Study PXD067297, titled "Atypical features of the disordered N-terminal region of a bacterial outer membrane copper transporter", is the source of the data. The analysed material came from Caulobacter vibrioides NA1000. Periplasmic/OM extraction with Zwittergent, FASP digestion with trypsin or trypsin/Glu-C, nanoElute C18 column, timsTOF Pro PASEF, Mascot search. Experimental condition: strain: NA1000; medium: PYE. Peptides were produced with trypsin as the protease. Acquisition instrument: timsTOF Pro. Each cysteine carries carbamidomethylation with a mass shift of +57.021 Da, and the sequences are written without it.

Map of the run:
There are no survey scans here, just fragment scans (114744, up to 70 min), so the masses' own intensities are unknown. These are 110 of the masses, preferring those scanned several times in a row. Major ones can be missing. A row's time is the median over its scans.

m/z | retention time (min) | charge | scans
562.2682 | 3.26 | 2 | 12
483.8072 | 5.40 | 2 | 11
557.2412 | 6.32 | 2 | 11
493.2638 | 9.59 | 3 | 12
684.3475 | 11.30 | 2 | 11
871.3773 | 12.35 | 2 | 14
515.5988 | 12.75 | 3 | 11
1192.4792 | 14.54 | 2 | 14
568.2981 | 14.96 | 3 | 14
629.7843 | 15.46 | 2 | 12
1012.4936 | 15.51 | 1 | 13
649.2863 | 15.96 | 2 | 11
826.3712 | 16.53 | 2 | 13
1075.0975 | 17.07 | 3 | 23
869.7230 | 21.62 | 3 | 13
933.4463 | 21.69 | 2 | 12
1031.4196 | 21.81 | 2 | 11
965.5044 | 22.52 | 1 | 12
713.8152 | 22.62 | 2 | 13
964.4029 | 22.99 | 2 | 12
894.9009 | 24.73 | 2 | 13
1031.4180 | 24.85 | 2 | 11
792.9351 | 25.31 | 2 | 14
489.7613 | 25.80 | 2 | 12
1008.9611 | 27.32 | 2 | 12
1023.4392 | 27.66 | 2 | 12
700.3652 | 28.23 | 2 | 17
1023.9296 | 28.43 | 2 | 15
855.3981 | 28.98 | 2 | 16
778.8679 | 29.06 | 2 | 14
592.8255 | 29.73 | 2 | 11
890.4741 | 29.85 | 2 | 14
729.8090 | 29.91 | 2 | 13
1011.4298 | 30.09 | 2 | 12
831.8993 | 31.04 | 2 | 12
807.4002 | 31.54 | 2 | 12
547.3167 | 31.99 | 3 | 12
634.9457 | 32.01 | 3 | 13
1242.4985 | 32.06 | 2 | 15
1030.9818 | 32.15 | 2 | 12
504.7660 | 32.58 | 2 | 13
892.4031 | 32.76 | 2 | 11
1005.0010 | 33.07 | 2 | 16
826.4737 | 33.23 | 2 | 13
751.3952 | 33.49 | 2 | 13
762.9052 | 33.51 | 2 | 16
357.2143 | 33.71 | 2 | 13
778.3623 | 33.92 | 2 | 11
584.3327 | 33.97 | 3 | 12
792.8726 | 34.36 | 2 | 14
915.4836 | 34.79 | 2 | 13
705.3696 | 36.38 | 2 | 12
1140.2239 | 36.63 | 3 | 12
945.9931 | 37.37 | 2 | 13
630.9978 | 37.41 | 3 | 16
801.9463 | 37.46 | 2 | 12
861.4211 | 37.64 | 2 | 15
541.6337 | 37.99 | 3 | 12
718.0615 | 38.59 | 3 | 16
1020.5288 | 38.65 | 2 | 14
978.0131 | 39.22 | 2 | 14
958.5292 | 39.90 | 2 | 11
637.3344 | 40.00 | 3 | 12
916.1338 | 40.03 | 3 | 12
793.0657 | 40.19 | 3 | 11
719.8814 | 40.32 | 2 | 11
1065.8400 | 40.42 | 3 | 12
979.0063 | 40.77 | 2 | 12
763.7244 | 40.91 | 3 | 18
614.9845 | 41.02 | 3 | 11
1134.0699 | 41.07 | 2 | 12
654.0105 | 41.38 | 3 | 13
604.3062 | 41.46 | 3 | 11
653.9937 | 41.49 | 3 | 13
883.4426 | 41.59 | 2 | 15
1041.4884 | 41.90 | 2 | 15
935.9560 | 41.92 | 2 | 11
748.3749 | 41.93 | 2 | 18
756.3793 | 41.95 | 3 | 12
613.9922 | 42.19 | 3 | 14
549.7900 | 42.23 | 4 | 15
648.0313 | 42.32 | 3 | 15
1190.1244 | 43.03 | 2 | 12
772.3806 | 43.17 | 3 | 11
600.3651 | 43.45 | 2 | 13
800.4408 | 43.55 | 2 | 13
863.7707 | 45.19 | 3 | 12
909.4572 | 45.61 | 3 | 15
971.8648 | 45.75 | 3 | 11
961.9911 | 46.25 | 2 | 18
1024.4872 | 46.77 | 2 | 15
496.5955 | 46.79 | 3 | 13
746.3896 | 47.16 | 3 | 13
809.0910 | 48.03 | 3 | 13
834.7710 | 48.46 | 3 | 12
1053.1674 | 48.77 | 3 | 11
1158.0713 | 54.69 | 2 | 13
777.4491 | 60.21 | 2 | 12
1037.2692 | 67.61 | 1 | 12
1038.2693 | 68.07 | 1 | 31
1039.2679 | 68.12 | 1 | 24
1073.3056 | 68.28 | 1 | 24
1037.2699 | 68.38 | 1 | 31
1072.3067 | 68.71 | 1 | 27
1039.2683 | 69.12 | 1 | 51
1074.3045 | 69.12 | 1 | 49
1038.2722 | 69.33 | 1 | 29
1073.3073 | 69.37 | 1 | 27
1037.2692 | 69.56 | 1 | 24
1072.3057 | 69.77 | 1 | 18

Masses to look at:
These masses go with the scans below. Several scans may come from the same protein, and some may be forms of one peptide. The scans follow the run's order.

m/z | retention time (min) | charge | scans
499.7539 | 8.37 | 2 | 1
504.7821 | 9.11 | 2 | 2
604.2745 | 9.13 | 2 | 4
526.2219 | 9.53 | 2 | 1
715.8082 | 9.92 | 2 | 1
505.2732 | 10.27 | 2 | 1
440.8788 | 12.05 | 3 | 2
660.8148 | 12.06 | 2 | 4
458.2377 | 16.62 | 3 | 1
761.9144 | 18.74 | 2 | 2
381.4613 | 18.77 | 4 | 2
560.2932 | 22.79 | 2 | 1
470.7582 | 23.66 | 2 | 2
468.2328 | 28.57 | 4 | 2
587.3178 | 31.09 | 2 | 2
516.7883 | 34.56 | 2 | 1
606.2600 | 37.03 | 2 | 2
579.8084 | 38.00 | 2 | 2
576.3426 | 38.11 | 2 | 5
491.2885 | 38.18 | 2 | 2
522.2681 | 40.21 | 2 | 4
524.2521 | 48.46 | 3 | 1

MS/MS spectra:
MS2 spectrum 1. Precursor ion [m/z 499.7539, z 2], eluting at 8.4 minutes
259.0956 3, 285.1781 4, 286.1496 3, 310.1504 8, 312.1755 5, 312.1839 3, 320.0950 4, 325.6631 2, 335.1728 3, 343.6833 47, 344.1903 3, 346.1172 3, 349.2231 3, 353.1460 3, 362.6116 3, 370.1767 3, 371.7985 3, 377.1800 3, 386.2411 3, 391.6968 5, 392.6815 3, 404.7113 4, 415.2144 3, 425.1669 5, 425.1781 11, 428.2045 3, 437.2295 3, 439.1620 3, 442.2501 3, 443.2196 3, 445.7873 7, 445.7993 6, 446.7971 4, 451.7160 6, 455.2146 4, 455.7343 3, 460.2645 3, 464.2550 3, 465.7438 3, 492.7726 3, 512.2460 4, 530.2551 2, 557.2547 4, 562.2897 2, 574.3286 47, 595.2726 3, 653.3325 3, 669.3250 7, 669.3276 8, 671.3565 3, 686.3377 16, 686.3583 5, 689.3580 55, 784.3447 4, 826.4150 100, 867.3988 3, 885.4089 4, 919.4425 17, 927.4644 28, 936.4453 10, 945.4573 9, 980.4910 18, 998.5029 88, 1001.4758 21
Rank 1: ATHDGLTQR
Match confidence: secure, 99%
Ions assigned:
574.3286 y(5)
689.3580 y(6)
826.4150 y(7)
927.4644 y(8)
310.1504 b(3)
425.1781 b(4)
286.1496 y(2)-NH3
404.7113 y(7)-H2O(2+)
998.5029 parent

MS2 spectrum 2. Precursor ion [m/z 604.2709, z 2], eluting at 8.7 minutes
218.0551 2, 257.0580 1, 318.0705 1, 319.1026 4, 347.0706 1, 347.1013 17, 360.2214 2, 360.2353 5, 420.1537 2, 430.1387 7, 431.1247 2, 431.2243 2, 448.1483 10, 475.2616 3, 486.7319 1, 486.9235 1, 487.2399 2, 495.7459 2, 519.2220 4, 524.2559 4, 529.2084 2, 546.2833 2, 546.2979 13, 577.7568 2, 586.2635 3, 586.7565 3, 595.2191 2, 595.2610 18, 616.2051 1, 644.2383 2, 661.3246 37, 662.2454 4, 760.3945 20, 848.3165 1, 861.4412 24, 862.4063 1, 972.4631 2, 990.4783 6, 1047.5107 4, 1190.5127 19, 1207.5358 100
Rank 1: CGETVDADGKR
Match confidence: secure, 99%
Ions assigned:
360.2353 y(3)
475.2616 y(4)
546.2979 y(5)
661.3246 y(6)
760.3945 y(7)
861.4412 y(8)
431.2243 y(8)(2+)
990.4783 y(9)
495.7459 y(9)(2+)
1047.5107 y(10)
524.2559 y(10)(2+)
347.1013 b(3)
448.1483 b(4)
662.2454 b(6)
430.1387 b(4)-H2O
529.2084 b(5)-H2O
644.2383 b(6)-H2O
319.1026 a(3)
420.1537 a(4)
595.2610 parent-H2O(2+)
1207.5358 parent

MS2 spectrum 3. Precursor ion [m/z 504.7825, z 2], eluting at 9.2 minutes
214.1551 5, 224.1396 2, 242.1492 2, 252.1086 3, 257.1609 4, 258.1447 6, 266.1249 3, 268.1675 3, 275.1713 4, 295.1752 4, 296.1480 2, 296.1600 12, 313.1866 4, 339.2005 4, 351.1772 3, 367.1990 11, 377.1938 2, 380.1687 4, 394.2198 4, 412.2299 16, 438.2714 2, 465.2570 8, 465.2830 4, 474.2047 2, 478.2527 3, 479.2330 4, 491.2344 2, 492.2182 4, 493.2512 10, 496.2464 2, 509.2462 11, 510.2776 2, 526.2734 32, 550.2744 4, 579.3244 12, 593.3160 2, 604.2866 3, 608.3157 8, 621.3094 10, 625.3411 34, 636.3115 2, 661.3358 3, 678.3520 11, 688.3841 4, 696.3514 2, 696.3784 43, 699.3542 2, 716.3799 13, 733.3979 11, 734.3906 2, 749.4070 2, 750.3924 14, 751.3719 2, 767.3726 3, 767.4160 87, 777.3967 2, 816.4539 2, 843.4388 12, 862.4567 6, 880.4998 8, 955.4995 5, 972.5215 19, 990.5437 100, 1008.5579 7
Rank 1: QLAAVNHQK
Match confidence: secure, 99%
Ions assigned:
275.1713 y(2)
412.2299 y(3)
526.2734 y(4)
625.3411 y(5)
696.3784 y(6)
767.4160 y(7)
880.4998 y(8)
242.1492 b(2)
313.1866 b(3)
734.3906 b(7)
862.4567 b(8)
257.1609 y(2)-H2O
258.1447 y(2)-NH3
394.2198 y(3)-H2O
509.2462 y(4)-NH3
608.3157 y(5)-NH3
750.3924 y(7)-NH3
224.1396 b(2)-H2O
295.1752 b(3)-H2O
296.1600 b(3)-NH3
367.1990 b(4)-NH3
465.2830 b(5)-H2O
579.3244 b(6)-H2O
716.3799 b(7)-H2O
214.1551 a(2)
1008.5579 parent
252.1086 internal NH
266.1249 internal HQ
351.1772 internal VNH
380.1687 internal NHQ
479.2330 internal VNHQ

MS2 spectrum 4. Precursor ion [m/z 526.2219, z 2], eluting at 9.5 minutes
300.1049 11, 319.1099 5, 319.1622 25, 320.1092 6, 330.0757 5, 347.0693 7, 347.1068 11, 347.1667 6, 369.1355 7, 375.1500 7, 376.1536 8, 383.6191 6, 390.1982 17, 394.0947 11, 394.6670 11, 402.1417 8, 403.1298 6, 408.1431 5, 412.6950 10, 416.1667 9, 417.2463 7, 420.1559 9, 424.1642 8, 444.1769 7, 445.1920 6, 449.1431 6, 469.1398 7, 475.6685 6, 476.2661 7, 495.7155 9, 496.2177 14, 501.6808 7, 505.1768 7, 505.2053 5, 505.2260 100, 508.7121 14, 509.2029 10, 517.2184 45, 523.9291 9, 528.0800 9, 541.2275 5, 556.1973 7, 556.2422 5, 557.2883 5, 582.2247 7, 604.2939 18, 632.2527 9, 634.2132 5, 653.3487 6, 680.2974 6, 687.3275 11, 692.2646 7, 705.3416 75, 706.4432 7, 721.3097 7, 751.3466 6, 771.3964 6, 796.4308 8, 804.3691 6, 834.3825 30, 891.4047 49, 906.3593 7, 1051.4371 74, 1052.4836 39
Relative to scan 2, the neutral mass is about 156.10 Da lighter. Shifted by that mass: scan 2's y(4) to 319.1622 (y(3) here), y(5) to 390.1982 (y(4) here), y(6) to 505.2260 (y(5) here), y(7) to 604.2939 (y(6) here), y(8) to 705.3416 (y(7) here).
Rank 1: CGETVDADGK
Match confidence: secure, 99%
Ions assigned:
319.1622 y(3)
390.1982 y(4)
505.2260 y(5)
604.2939 y(6)
705.3416 y(7)
834.3825 y(8)
891.4047 y(9)
687.3275 y(7)-H2O
319.1099 a(3)
517.2184 parent-H2O(2+)
1051.4371 parent
445.1920 internal ETVD

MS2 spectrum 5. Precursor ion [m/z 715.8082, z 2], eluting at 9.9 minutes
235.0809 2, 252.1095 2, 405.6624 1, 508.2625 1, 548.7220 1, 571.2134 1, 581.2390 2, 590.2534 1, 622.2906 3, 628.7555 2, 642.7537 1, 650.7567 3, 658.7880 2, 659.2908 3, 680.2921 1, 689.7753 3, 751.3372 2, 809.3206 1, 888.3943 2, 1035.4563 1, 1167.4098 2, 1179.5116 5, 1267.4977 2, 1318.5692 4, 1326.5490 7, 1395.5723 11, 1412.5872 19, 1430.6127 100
Rank 1: NHGSFHEDCTVK
Match confidence: probable, 90%
Ions assigned:
622.2906 y(5)
751.3372 y(6)
888.3943 y(7)
1035.4563 y(8)
1179.5116 y(10)
590.2534 y(10)(2+)
658.7880 y(11)(2+)
252.1095 b(2)
680.2921 b(6)
809.3206 b(7)
642.7537 b(11)(2+)
235.0809 b(2)-NH3
1167.4098 b(10)-H2O
1267.4977 b(11)-NH3
1430.6127 parent
659.2908 y(11)(2+) 13C

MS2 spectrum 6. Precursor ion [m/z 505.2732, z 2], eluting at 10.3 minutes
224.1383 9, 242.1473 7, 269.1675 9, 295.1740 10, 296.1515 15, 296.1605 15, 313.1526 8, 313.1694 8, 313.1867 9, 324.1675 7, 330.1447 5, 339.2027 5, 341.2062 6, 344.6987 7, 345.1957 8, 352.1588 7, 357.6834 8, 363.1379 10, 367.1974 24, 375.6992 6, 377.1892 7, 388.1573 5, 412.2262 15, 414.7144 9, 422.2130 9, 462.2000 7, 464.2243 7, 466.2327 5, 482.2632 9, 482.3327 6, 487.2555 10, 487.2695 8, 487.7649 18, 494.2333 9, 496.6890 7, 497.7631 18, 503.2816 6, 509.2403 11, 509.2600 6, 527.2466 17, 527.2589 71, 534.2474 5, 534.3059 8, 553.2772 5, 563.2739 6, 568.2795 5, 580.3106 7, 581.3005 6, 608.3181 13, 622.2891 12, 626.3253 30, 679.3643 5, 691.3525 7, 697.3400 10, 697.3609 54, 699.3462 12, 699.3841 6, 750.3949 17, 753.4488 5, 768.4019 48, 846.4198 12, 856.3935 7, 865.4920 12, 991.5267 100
Against scan 3, the neutral mass is about 0.98 Da heavier. Recurring here: that scan's b(2), b(3) and y(3). Shifted by that mass: scan 3's y(4) to 527.2589, y(5) to 626.3253, y(6) to 697.3609, y(7) to 768.4019.
Rank 1: QLAAVN[Deamidated]HQK
Match confidence: secure, 98%
Ions assigned:
412.2262 y(3)
527.2589 y(4)
626.3253 y(5)
697.3609 y(6)
768.4019 y(7)
242.1473 b(2)
313.1867 b(3)
224.1383 b(2)-H2O
295.1740 b(3)-H2O
296.1605 b(3)-NH3
367.1974 b(4)-NH3
580.3106 b(6)-H2O
581.3005 b(6)-NH3
846.4198 b(8)-NH3
352.1588 internal VN[Deamidated]H

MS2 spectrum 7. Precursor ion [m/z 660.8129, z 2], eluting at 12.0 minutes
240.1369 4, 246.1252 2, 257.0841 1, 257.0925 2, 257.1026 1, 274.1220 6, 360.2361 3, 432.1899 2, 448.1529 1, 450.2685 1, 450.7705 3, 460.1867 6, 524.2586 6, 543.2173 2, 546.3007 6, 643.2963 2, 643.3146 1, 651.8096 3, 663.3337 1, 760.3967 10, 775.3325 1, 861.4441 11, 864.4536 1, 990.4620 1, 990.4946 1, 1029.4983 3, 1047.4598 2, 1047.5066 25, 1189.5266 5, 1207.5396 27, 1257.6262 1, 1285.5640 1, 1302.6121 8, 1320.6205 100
Compared with scan 2, this peptide measures about 113.08 Da heavier. Recurring here: scan 2's y(3), y(5), y(7), y(8), y(9), y(10) and y(10)(2+). Shifted by that mass: scan 2's b(3) to 460.1867 (b(4) here), b(6) to 775.3325 (b(7) here).
Rank 1: LCGETVDADGKR
Match confidence: secure, 99%
Ions assigned:
360.2361 y(3)
546.3007 y(5)
760.3967 y(7)
861.4441 y(8)
990.4946 y(9)
1047.5066 y(10)
524.2586 y(10)(2+)
1207.5396 y(11)
274.1220 b(2)
460.1867 b(4)
775.3325 b(7)
643.3146 y(6)-H2O
1029.4983 y(10)-H2O
1189.5266 y(11)-H2O
246.1252 a(2)
432.1899 a(4)
651.8096 parent-H2O(2+)
1320.6205 parent
448.1529 internal CGET

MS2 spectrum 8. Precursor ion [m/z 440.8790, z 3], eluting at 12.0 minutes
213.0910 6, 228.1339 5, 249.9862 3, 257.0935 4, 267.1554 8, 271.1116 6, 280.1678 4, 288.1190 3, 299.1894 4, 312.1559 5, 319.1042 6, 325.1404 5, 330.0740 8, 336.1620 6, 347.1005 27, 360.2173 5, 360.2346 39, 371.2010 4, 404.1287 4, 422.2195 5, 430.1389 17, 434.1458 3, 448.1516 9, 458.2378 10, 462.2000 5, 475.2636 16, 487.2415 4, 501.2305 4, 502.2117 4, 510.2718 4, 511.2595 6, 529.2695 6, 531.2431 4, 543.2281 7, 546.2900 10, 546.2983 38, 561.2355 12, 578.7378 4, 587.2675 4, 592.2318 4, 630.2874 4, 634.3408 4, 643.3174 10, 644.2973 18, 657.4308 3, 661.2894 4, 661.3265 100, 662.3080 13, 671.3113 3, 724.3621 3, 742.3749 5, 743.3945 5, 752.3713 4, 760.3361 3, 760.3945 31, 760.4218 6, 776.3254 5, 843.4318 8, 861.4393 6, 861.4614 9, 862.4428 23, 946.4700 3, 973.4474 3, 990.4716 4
Same neutral mass as scan 7, at another charge and at about the same time. Recurring here: scan 7's y(3), y(5), y(7) and y(8).
Rank 1: LCGETVDADGKR
Match confidence: secure, 99%
Ions assigned:
360.2346 y(3)
475.2636 y(4)
546.2983 y(5)
661.3265 y(6)
760.3945 y(7)
861.4393 y(8)
990.4716 y(9)
561.2355 b(5)
458.2378 y(4)-NH3
529.2695 y(5)-NH3
643.3174 y(6)-H2O
644.2973 y(6)-NH3
742.3749 y(7)-H2O
843.4318 y(8)-H2O
422.2195 y(8)-H2O(2+)
973.4474 y(9)-NH3
543.2281 b(5)-H2O
288.1190 internal GET
347.1005 internal CGE
448.1516 internal CGET

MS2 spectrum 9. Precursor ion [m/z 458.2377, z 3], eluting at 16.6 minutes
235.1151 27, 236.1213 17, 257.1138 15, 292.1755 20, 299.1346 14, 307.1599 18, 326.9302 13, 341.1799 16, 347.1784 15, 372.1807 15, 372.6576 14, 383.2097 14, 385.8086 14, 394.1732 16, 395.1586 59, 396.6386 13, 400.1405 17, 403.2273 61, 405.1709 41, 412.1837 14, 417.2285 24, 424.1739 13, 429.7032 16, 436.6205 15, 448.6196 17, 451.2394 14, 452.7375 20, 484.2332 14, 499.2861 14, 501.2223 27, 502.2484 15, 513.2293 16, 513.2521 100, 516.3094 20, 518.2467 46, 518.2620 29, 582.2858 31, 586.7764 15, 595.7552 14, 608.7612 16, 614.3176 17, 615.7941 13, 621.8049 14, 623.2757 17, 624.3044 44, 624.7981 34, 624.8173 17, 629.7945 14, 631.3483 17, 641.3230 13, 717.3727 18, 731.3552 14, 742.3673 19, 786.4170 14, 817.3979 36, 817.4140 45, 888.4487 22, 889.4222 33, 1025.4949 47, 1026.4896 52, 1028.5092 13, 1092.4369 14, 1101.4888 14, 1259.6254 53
Rank 1: LPHHAGELDVER
Match confidence: secure, 99%
Ions assigned:
403.2273 y(3)
518.2620 y(4)
631.3483 y(5)
817.3979 y(7)
888.4487 y(8)
1025.4949 y(9)
513.2521 y(9)(2+)
1259.6254 y(11)
307.1599 b(6)(2+)
742.3673 b(7)
501.2223 y(4)-NH3
614.3176 y(5)-NH3
372.1807 y(6)-NH3(2+)
621.8049 y(11)-NH3(2+)
1026.4896 y(9) 13C

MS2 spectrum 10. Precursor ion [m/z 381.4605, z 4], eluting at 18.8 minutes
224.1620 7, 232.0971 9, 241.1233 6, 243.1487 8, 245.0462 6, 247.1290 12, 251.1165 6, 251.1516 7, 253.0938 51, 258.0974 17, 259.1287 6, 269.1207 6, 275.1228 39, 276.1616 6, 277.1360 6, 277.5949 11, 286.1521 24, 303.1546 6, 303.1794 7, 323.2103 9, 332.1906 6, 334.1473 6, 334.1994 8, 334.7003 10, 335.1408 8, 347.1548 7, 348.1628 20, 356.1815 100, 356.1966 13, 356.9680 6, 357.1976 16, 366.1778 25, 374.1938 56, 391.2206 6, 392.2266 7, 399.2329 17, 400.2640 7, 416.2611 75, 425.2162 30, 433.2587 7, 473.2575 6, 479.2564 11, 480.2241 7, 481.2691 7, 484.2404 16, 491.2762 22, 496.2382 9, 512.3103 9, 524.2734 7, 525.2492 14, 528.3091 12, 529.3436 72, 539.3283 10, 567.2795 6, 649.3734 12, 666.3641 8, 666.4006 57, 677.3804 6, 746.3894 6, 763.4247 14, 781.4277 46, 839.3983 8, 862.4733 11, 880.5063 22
Rank 1: HHVPATVDHIIQR
Match confidence: secure, 99%
Ions assigned:
303.1794 y(2)
416.2611 y(3)
529.3436 y(4)
666.4006 y(5)
781.4277 y(6)
391.2206 y(6)(2+)
880.5063 y(7)
491.2762 y(8)(2+)
275.1228 b(2)
374.1938 b(3)
286.1521 y(2)-NH3
399.2329 y(3)-NH3
512.3103 y(4)-NH3
649.3734 y(5)-NH3
763.4247 y(6)-H2O
862.4733 y(7)-H2O
356.1815 b(3)-H2O
524.2734 b(5)-H2O
247.1290 a(2)
251.1516 internal HI
253.0938 internal DH
366.1778 internal DHI
484.2404 internal PATVD

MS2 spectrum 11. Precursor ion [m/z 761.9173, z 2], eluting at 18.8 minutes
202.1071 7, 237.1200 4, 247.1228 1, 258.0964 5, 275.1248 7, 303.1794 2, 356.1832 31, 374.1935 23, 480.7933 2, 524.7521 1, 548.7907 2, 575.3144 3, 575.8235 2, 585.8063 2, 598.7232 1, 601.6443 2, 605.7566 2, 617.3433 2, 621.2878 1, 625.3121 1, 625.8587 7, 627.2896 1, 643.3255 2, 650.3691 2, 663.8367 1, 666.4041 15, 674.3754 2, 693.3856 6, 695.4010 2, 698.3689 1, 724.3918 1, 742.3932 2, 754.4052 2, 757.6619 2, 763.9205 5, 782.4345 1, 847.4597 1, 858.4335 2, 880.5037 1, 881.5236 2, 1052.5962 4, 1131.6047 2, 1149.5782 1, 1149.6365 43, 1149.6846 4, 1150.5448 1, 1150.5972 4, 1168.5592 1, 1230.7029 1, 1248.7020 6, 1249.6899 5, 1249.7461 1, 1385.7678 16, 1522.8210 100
Same neutral mass as scan 10, in a different charge state and at about the same time. Shared peaks include that scan's b(2), b(3), y(2), y(5) and y(7).
Rank 1: HHVPATVDHIIQR
Match confidence: secure, 99%
Ions assigned:
303.1794 y(2)
666.4041 y(5)
880.5037 y(7)
1052.5962 y(9)
1149.6365 y(10)
575.3144 y(10)(2+)
1248.7020 y(11)
1385.7678 y(12)
693.3856 y(12)(2+)
275.1248 b(2)
374.1935 b(3)
643.3255 b(6)
742.3932 b(7)
1230.7029 y(11)-H2O
356.1832 b(3)-H2O
625.3121 b(6)-H2O
724.3918 b(7)-H2O
1522.8210 parent

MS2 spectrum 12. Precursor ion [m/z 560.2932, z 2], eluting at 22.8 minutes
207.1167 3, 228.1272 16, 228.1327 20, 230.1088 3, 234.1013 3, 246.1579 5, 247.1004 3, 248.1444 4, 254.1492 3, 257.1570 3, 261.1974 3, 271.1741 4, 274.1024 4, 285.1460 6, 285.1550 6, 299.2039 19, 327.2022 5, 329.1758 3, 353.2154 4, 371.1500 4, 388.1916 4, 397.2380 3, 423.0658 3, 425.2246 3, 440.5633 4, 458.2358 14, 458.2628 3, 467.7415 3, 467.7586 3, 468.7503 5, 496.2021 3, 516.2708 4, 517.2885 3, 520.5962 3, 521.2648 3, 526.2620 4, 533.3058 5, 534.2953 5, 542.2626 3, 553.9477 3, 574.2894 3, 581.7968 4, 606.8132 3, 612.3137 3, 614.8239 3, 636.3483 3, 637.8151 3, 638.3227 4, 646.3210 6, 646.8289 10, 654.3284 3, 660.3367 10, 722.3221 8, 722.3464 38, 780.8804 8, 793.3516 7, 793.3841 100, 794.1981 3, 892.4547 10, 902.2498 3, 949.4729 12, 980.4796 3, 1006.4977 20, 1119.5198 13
Rank 1: IGGVAYTPDAR
Match confidence: secure, 99%
Ions assigned:
246.1579 y(2)
458.2358 y(4)
722.3464 y(6)
793.3841 y(7)
892.4547 y(8)
949.4729 y(9)
1006.4977 y(10)
228.1327 b(3)
327.2022 b(4)
542.2626 y(5)-NH3
388.1916 y(7)-H2O(2+)
285.1550 internal GGVA

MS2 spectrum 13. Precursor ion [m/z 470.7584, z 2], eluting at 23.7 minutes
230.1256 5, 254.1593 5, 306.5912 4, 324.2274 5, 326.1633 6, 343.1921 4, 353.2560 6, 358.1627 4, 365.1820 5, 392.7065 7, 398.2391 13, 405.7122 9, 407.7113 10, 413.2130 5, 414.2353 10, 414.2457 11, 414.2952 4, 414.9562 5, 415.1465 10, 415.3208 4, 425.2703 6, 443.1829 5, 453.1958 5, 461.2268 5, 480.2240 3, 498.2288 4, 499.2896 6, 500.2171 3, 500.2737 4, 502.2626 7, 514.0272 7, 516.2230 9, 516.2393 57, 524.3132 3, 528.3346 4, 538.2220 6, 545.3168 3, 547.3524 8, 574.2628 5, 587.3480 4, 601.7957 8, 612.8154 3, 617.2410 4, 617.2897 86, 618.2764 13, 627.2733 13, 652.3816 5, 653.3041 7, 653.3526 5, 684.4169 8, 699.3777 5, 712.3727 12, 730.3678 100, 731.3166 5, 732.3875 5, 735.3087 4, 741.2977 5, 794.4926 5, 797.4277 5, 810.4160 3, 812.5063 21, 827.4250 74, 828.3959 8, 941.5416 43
Rank 1: LPLTPEDR
Match confidence: probable, 95%
Ions assigned:
516.2393 y(4)
617.2897 y(5)
730.3678 y(6)
827.4250 y(7)
324.2274 b(3)
425.2703 b(4)
498.2288 y(4)-H2O
712.3727 y(6)-H2O

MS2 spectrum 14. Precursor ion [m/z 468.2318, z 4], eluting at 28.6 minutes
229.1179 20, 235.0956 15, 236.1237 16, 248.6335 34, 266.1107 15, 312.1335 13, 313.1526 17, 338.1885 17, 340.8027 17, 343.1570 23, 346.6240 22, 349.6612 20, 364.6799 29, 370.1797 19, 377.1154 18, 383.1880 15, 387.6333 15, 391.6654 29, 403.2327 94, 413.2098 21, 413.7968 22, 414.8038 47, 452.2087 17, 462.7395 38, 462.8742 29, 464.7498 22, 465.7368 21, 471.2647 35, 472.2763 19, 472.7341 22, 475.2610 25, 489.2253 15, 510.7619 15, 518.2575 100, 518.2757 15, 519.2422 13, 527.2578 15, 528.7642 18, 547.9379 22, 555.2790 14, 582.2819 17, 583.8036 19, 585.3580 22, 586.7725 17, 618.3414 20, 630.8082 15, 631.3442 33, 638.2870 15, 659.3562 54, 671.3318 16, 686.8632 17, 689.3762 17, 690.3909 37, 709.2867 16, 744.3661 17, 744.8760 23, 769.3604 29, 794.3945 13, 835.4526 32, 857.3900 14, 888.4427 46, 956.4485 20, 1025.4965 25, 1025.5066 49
Relative to scan 9, the neutral mass is about 497.21 Da heavier. Recurring here: scan 9's y(3), y(4), y(5), y(8) and y(9).
Rank 1: DAPVDLPHHAGELDVER
Match confidence: secure, 99%
Ions assigned:
403.2327 y(3)
518.2575 y(4)
631.3442 y(5)
888.4427 y(8)
1025.4965 y(9)
686.8632 y(12)(2+)
744.3661 y(13)(2+)
383.1880 b(4)
527.2578 b(10)(2+)
266.1107 b(3)-H2O
659.3562 internal PVDLPH

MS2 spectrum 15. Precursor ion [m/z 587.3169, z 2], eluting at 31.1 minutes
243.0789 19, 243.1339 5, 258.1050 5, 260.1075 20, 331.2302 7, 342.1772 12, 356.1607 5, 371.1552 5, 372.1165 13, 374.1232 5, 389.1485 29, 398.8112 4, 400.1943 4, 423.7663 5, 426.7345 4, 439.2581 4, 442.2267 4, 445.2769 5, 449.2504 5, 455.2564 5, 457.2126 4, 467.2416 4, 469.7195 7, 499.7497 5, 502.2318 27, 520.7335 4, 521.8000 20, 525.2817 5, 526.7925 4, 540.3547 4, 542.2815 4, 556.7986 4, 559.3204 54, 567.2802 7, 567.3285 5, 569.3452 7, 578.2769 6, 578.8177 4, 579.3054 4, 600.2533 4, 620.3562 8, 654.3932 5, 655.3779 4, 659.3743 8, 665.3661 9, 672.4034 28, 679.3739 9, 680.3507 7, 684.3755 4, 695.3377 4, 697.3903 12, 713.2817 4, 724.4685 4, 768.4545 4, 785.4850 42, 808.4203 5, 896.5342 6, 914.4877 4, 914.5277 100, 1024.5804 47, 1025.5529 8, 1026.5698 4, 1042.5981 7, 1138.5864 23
Rank 1: EMAGLARRNR
Match confidence: outside chance, 30%
Ions assigned:
672.4034 y(5)
785.4850 y(6)
389.1485 b(4)
502.2318 b(5)
655.3779 y(5)-NH3
768.4545 y(6)-NH3
896.5342 y(8)-NH3
243.0789 b(2)-H2O
260.1075 internal MAG

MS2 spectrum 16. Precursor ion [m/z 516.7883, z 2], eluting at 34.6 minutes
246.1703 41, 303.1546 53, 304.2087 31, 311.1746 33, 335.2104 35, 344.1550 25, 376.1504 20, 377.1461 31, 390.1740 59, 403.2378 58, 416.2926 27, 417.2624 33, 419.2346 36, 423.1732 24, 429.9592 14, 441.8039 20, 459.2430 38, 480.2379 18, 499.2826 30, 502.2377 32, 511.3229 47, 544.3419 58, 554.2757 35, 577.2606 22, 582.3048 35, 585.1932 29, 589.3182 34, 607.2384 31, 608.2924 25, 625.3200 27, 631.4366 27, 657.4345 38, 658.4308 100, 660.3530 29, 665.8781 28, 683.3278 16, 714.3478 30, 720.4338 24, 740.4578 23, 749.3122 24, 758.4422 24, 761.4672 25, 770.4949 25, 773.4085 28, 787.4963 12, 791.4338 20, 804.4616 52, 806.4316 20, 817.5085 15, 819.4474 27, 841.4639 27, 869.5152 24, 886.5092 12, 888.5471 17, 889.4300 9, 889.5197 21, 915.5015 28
Rank 1: VEM[Oxidation]LGAIGVK
Match confidence: probable, 90%
Ions assigned:
416.2926 y(4)
544.3419 y(6)
657.4345 y(7)
804.4616 y(8)
376.1504 b(3)
915.5015 y(9)-H2O

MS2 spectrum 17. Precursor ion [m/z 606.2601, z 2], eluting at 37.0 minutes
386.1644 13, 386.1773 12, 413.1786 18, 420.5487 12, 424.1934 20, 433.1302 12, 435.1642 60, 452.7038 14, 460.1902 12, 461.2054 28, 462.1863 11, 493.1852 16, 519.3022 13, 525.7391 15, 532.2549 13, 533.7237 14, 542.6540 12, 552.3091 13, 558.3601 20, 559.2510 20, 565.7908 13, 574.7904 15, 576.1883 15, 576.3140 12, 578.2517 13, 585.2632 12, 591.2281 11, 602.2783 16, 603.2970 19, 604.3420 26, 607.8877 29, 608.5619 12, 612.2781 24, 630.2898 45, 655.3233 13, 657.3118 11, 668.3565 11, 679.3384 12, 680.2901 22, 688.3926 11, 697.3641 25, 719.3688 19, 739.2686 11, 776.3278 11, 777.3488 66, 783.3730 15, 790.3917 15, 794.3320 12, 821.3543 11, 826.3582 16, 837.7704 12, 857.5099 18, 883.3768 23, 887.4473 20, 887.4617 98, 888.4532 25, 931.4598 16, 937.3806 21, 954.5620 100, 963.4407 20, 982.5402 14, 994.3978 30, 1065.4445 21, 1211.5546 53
Rank 1: AAGEGPFFCGAGA
Match confidence: secure, 99%
Ions assigned:
435.1642 y(5)
826.3582 y(8)
883.3768 y(9)
386.1644 b(5)
630.2898 b(7)
777.3488 b(8)
937.3806 b(9)
994.3978 b(10)
1065.4445 b(11)
612.2781 b(7)-H2O

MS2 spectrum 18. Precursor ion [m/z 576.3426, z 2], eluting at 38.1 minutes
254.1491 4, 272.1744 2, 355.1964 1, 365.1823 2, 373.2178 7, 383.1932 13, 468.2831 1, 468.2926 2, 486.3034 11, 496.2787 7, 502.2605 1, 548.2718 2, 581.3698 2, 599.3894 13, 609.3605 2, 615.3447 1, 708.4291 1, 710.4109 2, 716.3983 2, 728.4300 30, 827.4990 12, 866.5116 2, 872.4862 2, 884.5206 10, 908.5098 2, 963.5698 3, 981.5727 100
Rank 1: AVPGVEILTPR
Match confidence: secure, 99%
Ions assigned:
272.1744 y(2)
373.2178 y(3)
486.3034 y(4)
599.3894 y(5)
728.4300 y(6)
827.4990 y(7)
884.5206 y(8)
981.5727 y(9)
468.2926 y(4)-H2O
866.5116 y(8)-H2O
963.5698 y(9)-H2O
254.1491 internal VPG
383.1932 internal PGVE
496.2787 internal PGVEI
609.3605 internal PGVEIL

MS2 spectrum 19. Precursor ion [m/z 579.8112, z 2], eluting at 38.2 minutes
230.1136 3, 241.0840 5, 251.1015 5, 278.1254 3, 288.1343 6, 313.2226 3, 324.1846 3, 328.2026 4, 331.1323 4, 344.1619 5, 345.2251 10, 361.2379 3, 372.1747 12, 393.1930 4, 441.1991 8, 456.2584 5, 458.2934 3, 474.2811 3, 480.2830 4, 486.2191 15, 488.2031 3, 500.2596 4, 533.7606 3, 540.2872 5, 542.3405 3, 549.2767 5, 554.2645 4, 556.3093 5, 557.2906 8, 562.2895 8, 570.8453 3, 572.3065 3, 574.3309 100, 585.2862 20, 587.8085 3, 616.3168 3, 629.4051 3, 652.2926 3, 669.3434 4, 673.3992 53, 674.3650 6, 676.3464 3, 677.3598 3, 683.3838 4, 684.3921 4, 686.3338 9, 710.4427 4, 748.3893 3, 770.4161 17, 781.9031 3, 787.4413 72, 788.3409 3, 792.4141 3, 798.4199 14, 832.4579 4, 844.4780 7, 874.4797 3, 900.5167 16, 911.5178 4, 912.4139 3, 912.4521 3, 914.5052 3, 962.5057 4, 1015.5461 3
Rank 1: [Acetyl]-TDLNVTQLGR
Match confidence: secure, 99%
Ions assigned:
345.2251 y(3)
574.3309 y(5)
673.3992 y(6)
787.4413 y(7)
900.5167 y(8)
1015.5461 y(9)
372.1747 b(3)
486.2191 b(4)
585.2862 b(5)
686.3338 b(6)
328.2026 y(3)-NH3
456.2584 y(4)-NH3
770.4161 y(7)-NH3
241.0840 b(2)-H2O
557.2906 a(5)
230.1136 internal TQ

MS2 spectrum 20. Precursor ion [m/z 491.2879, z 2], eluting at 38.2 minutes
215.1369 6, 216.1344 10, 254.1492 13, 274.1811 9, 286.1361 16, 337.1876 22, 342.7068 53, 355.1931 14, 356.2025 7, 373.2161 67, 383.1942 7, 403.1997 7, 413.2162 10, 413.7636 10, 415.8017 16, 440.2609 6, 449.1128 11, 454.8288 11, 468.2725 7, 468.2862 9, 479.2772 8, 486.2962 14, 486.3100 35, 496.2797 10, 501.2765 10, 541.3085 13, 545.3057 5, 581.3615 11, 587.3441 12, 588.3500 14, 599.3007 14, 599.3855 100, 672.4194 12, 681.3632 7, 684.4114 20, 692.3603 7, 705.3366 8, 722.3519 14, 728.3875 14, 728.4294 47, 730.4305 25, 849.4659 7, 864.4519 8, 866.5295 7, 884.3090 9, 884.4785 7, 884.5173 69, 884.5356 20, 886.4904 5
Against scan 18, the neutral mass is about 170.11 Da lighter. The peaks in common include that scan's y(3), y(4), y(5), y(6) and y(8).
Rank 1: PGVEILTPR
Match confidence: secure, 99%
Ions assigned:
373.2161 y(3)
486.3100 y(4)
599.3855 y(5)
728.4294 y(6)
884.5173 y(8)
254.1492 b(3)
383.1942 b(4)
496.2797 b(5)
468.2862 y(4)-H2O
356.2025 y(6)-NH3(2+)
215.1369 internal LT

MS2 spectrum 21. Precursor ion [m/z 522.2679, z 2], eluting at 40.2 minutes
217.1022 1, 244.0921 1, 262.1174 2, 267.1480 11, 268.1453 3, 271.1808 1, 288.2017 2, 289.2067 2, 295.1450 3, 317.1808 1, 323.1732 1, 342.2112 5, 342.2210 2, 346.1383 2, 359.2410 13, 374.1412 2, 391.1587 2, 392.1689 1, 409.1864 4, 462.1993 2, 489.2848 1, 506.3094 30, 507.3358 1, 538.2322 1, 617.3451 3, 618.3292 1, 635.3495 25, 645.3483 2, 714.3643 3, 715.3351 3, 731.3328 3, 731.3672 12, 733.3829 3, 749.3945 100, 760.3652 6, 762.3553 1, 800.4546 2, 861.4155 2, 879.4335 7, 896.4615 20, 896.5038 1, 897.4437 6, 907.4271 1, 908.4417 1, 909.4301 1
Rank 1: FFNEFAIR
Match confidence: secure, 99%
Ions assigned:
288.2017 y(2)
359.2410 y(3)
506.3094 y(4)
635.3495 y(5)
749.3945 y(6)
896.4615 y(7)
295.1450 b(2)
409.1864 b(3)
538.2322 b(4)
271.1808 y(2)-NH3
342.2112 y(3)-NH3
489.2848 y(4)-NH3
617.3451 y(5)-H2O
618.3292 y(5)-NH3
879.4335 y(7)-NH3
267.1480 a(2)
244.0921 internal NE
262.1174 internal FN
391.1587 internal FNE
462.1993 internal NEFA

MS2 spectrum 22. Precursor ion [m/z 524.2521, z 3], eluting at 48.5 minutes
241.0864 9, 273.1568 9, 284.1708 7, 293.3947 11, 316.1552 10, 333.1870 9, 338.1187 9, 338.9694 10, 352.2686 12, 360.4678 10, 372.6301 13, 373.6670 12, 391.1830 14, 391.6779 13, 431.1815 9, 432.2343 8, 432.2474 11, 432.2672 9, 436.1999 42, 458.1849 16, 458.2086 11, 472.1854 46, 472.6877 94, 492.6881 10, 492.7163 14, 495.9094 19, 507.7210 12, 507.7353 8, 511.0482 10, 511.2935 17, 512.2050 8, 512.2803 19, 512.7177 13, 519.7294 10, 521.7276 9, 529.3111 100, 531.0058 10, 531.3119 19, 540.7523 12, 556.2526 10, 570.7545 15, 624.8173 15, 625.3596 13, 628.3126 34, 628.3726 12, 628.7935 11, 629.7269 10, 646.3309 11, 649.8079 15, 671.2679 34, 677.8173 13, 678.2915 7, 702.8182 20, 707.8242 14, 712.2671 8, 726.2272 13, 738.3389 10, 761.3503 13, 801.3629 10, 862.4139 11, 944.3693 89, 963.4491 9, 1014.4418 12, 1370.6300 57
Rank 1: SIDDLFVDVPVSAR and a calcium ion in place of two protons (+37.947 Da), position not fixed by the fragments
Match confidence: probable, 90%
Ions assigned:
333.1870 y(3)
432.2672 y(4)
529.3111 y(5)
628.3726 y(6)
391.1830 y(7)(2+)
628.3126 y(11)(2+)
1370.6300 y(12)
316.1552 b(3)
431.1815 b(4)
511.2935 y(5)-H2O
512.2803 y(5)-NH3
862.4139 y(8)-H2O

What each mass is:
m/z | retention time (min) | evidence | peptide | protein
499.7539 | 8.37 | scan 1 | ATHDGLTQR | Metal-dependent hydrolase (A0A0H3C7N9)
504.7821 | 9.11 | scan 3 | QLAAVNHQK | gcvPA
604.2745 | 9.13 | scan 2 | CGETVDADGKR | gcvPA
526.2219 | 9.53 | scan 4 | CGETVDADGK | gcvPA
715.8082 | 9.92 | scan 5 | NHGSFHEDCTVK | queF
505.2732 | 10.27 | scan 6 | QLAAVN[Deamidated]HQK | gcvPA
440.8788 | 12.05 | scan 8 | LCGETVDADGKR | gcvPA
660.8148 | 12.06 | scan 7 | LCGETVDADGKR | gcvPA
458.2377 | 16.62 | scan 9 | LPHHAGELDVER | gcvPA
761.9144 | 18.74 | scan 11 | HHVPATVDHIIQR | gcvPA
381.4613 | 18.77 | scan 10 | HHVPATVDHIIQR | gcvPA
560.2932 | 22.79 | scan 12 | IGGVAYTPDAR | Metal-dependent hydrolase (A0A0H3C7N9)
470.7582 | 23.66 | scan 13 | LPLTPEDR | gcvPA
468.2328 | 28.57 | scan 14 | DAPVDLPHHAGELDVER | gcvPA
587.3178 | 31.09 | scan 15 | EMAGLARRNR (only a guess) | gcvPA, if the peptide is right
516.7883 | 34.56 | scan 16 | VEM[Oxidation]LGAIGVK | gcvPA
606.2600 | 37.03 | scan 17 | AAGEGPFFCGAGA | gcvPA
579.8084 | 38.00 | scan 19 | [Acetyl]-TDLNVTQLGR | queF
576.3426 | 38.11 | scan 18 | AVPGVEILTPR | gcvPA
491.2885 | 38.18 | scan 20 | PGVEILTPR | gcvPA
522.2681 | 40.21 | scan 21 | FFNEFAIR | gcvPA
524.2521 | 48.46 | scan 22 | SIDDLFVDVPVSAR and a calcium ion in place of two protons (+37.947 Da), position not fixed by the fragments | gcvPA

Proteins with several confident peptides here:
- Scans 1 and 12: 2 peptides of Metal-dependent hydrolase (CCNA_01897, A0A0H3C7N9). These scans cover residues 115-123 and 178-188 of its 268 residues.
- Scans 2, 3, 4, 6, 7, 8, 9, 10, 11, 13, 14, 16, 17, 18, 20, 21 and 22: 14 peptides of Probable glycine dehydrogenase (decarboxylating) subunit 1 (gcvPA, B8H4V4). These scans cover residues 4-35, 37-53, 64-76, 79-91, 292-303, 350-358 and 368-386 of its 448 residues. Scan 15 may belong here too.
- Scans 5 and 19: 2 peptides of NADPH-dependent 7-cyano-7-deazaguanine reductase (queF, B8H0X4). These scans cover residues 2-11 and 85-96 of its 151 residues.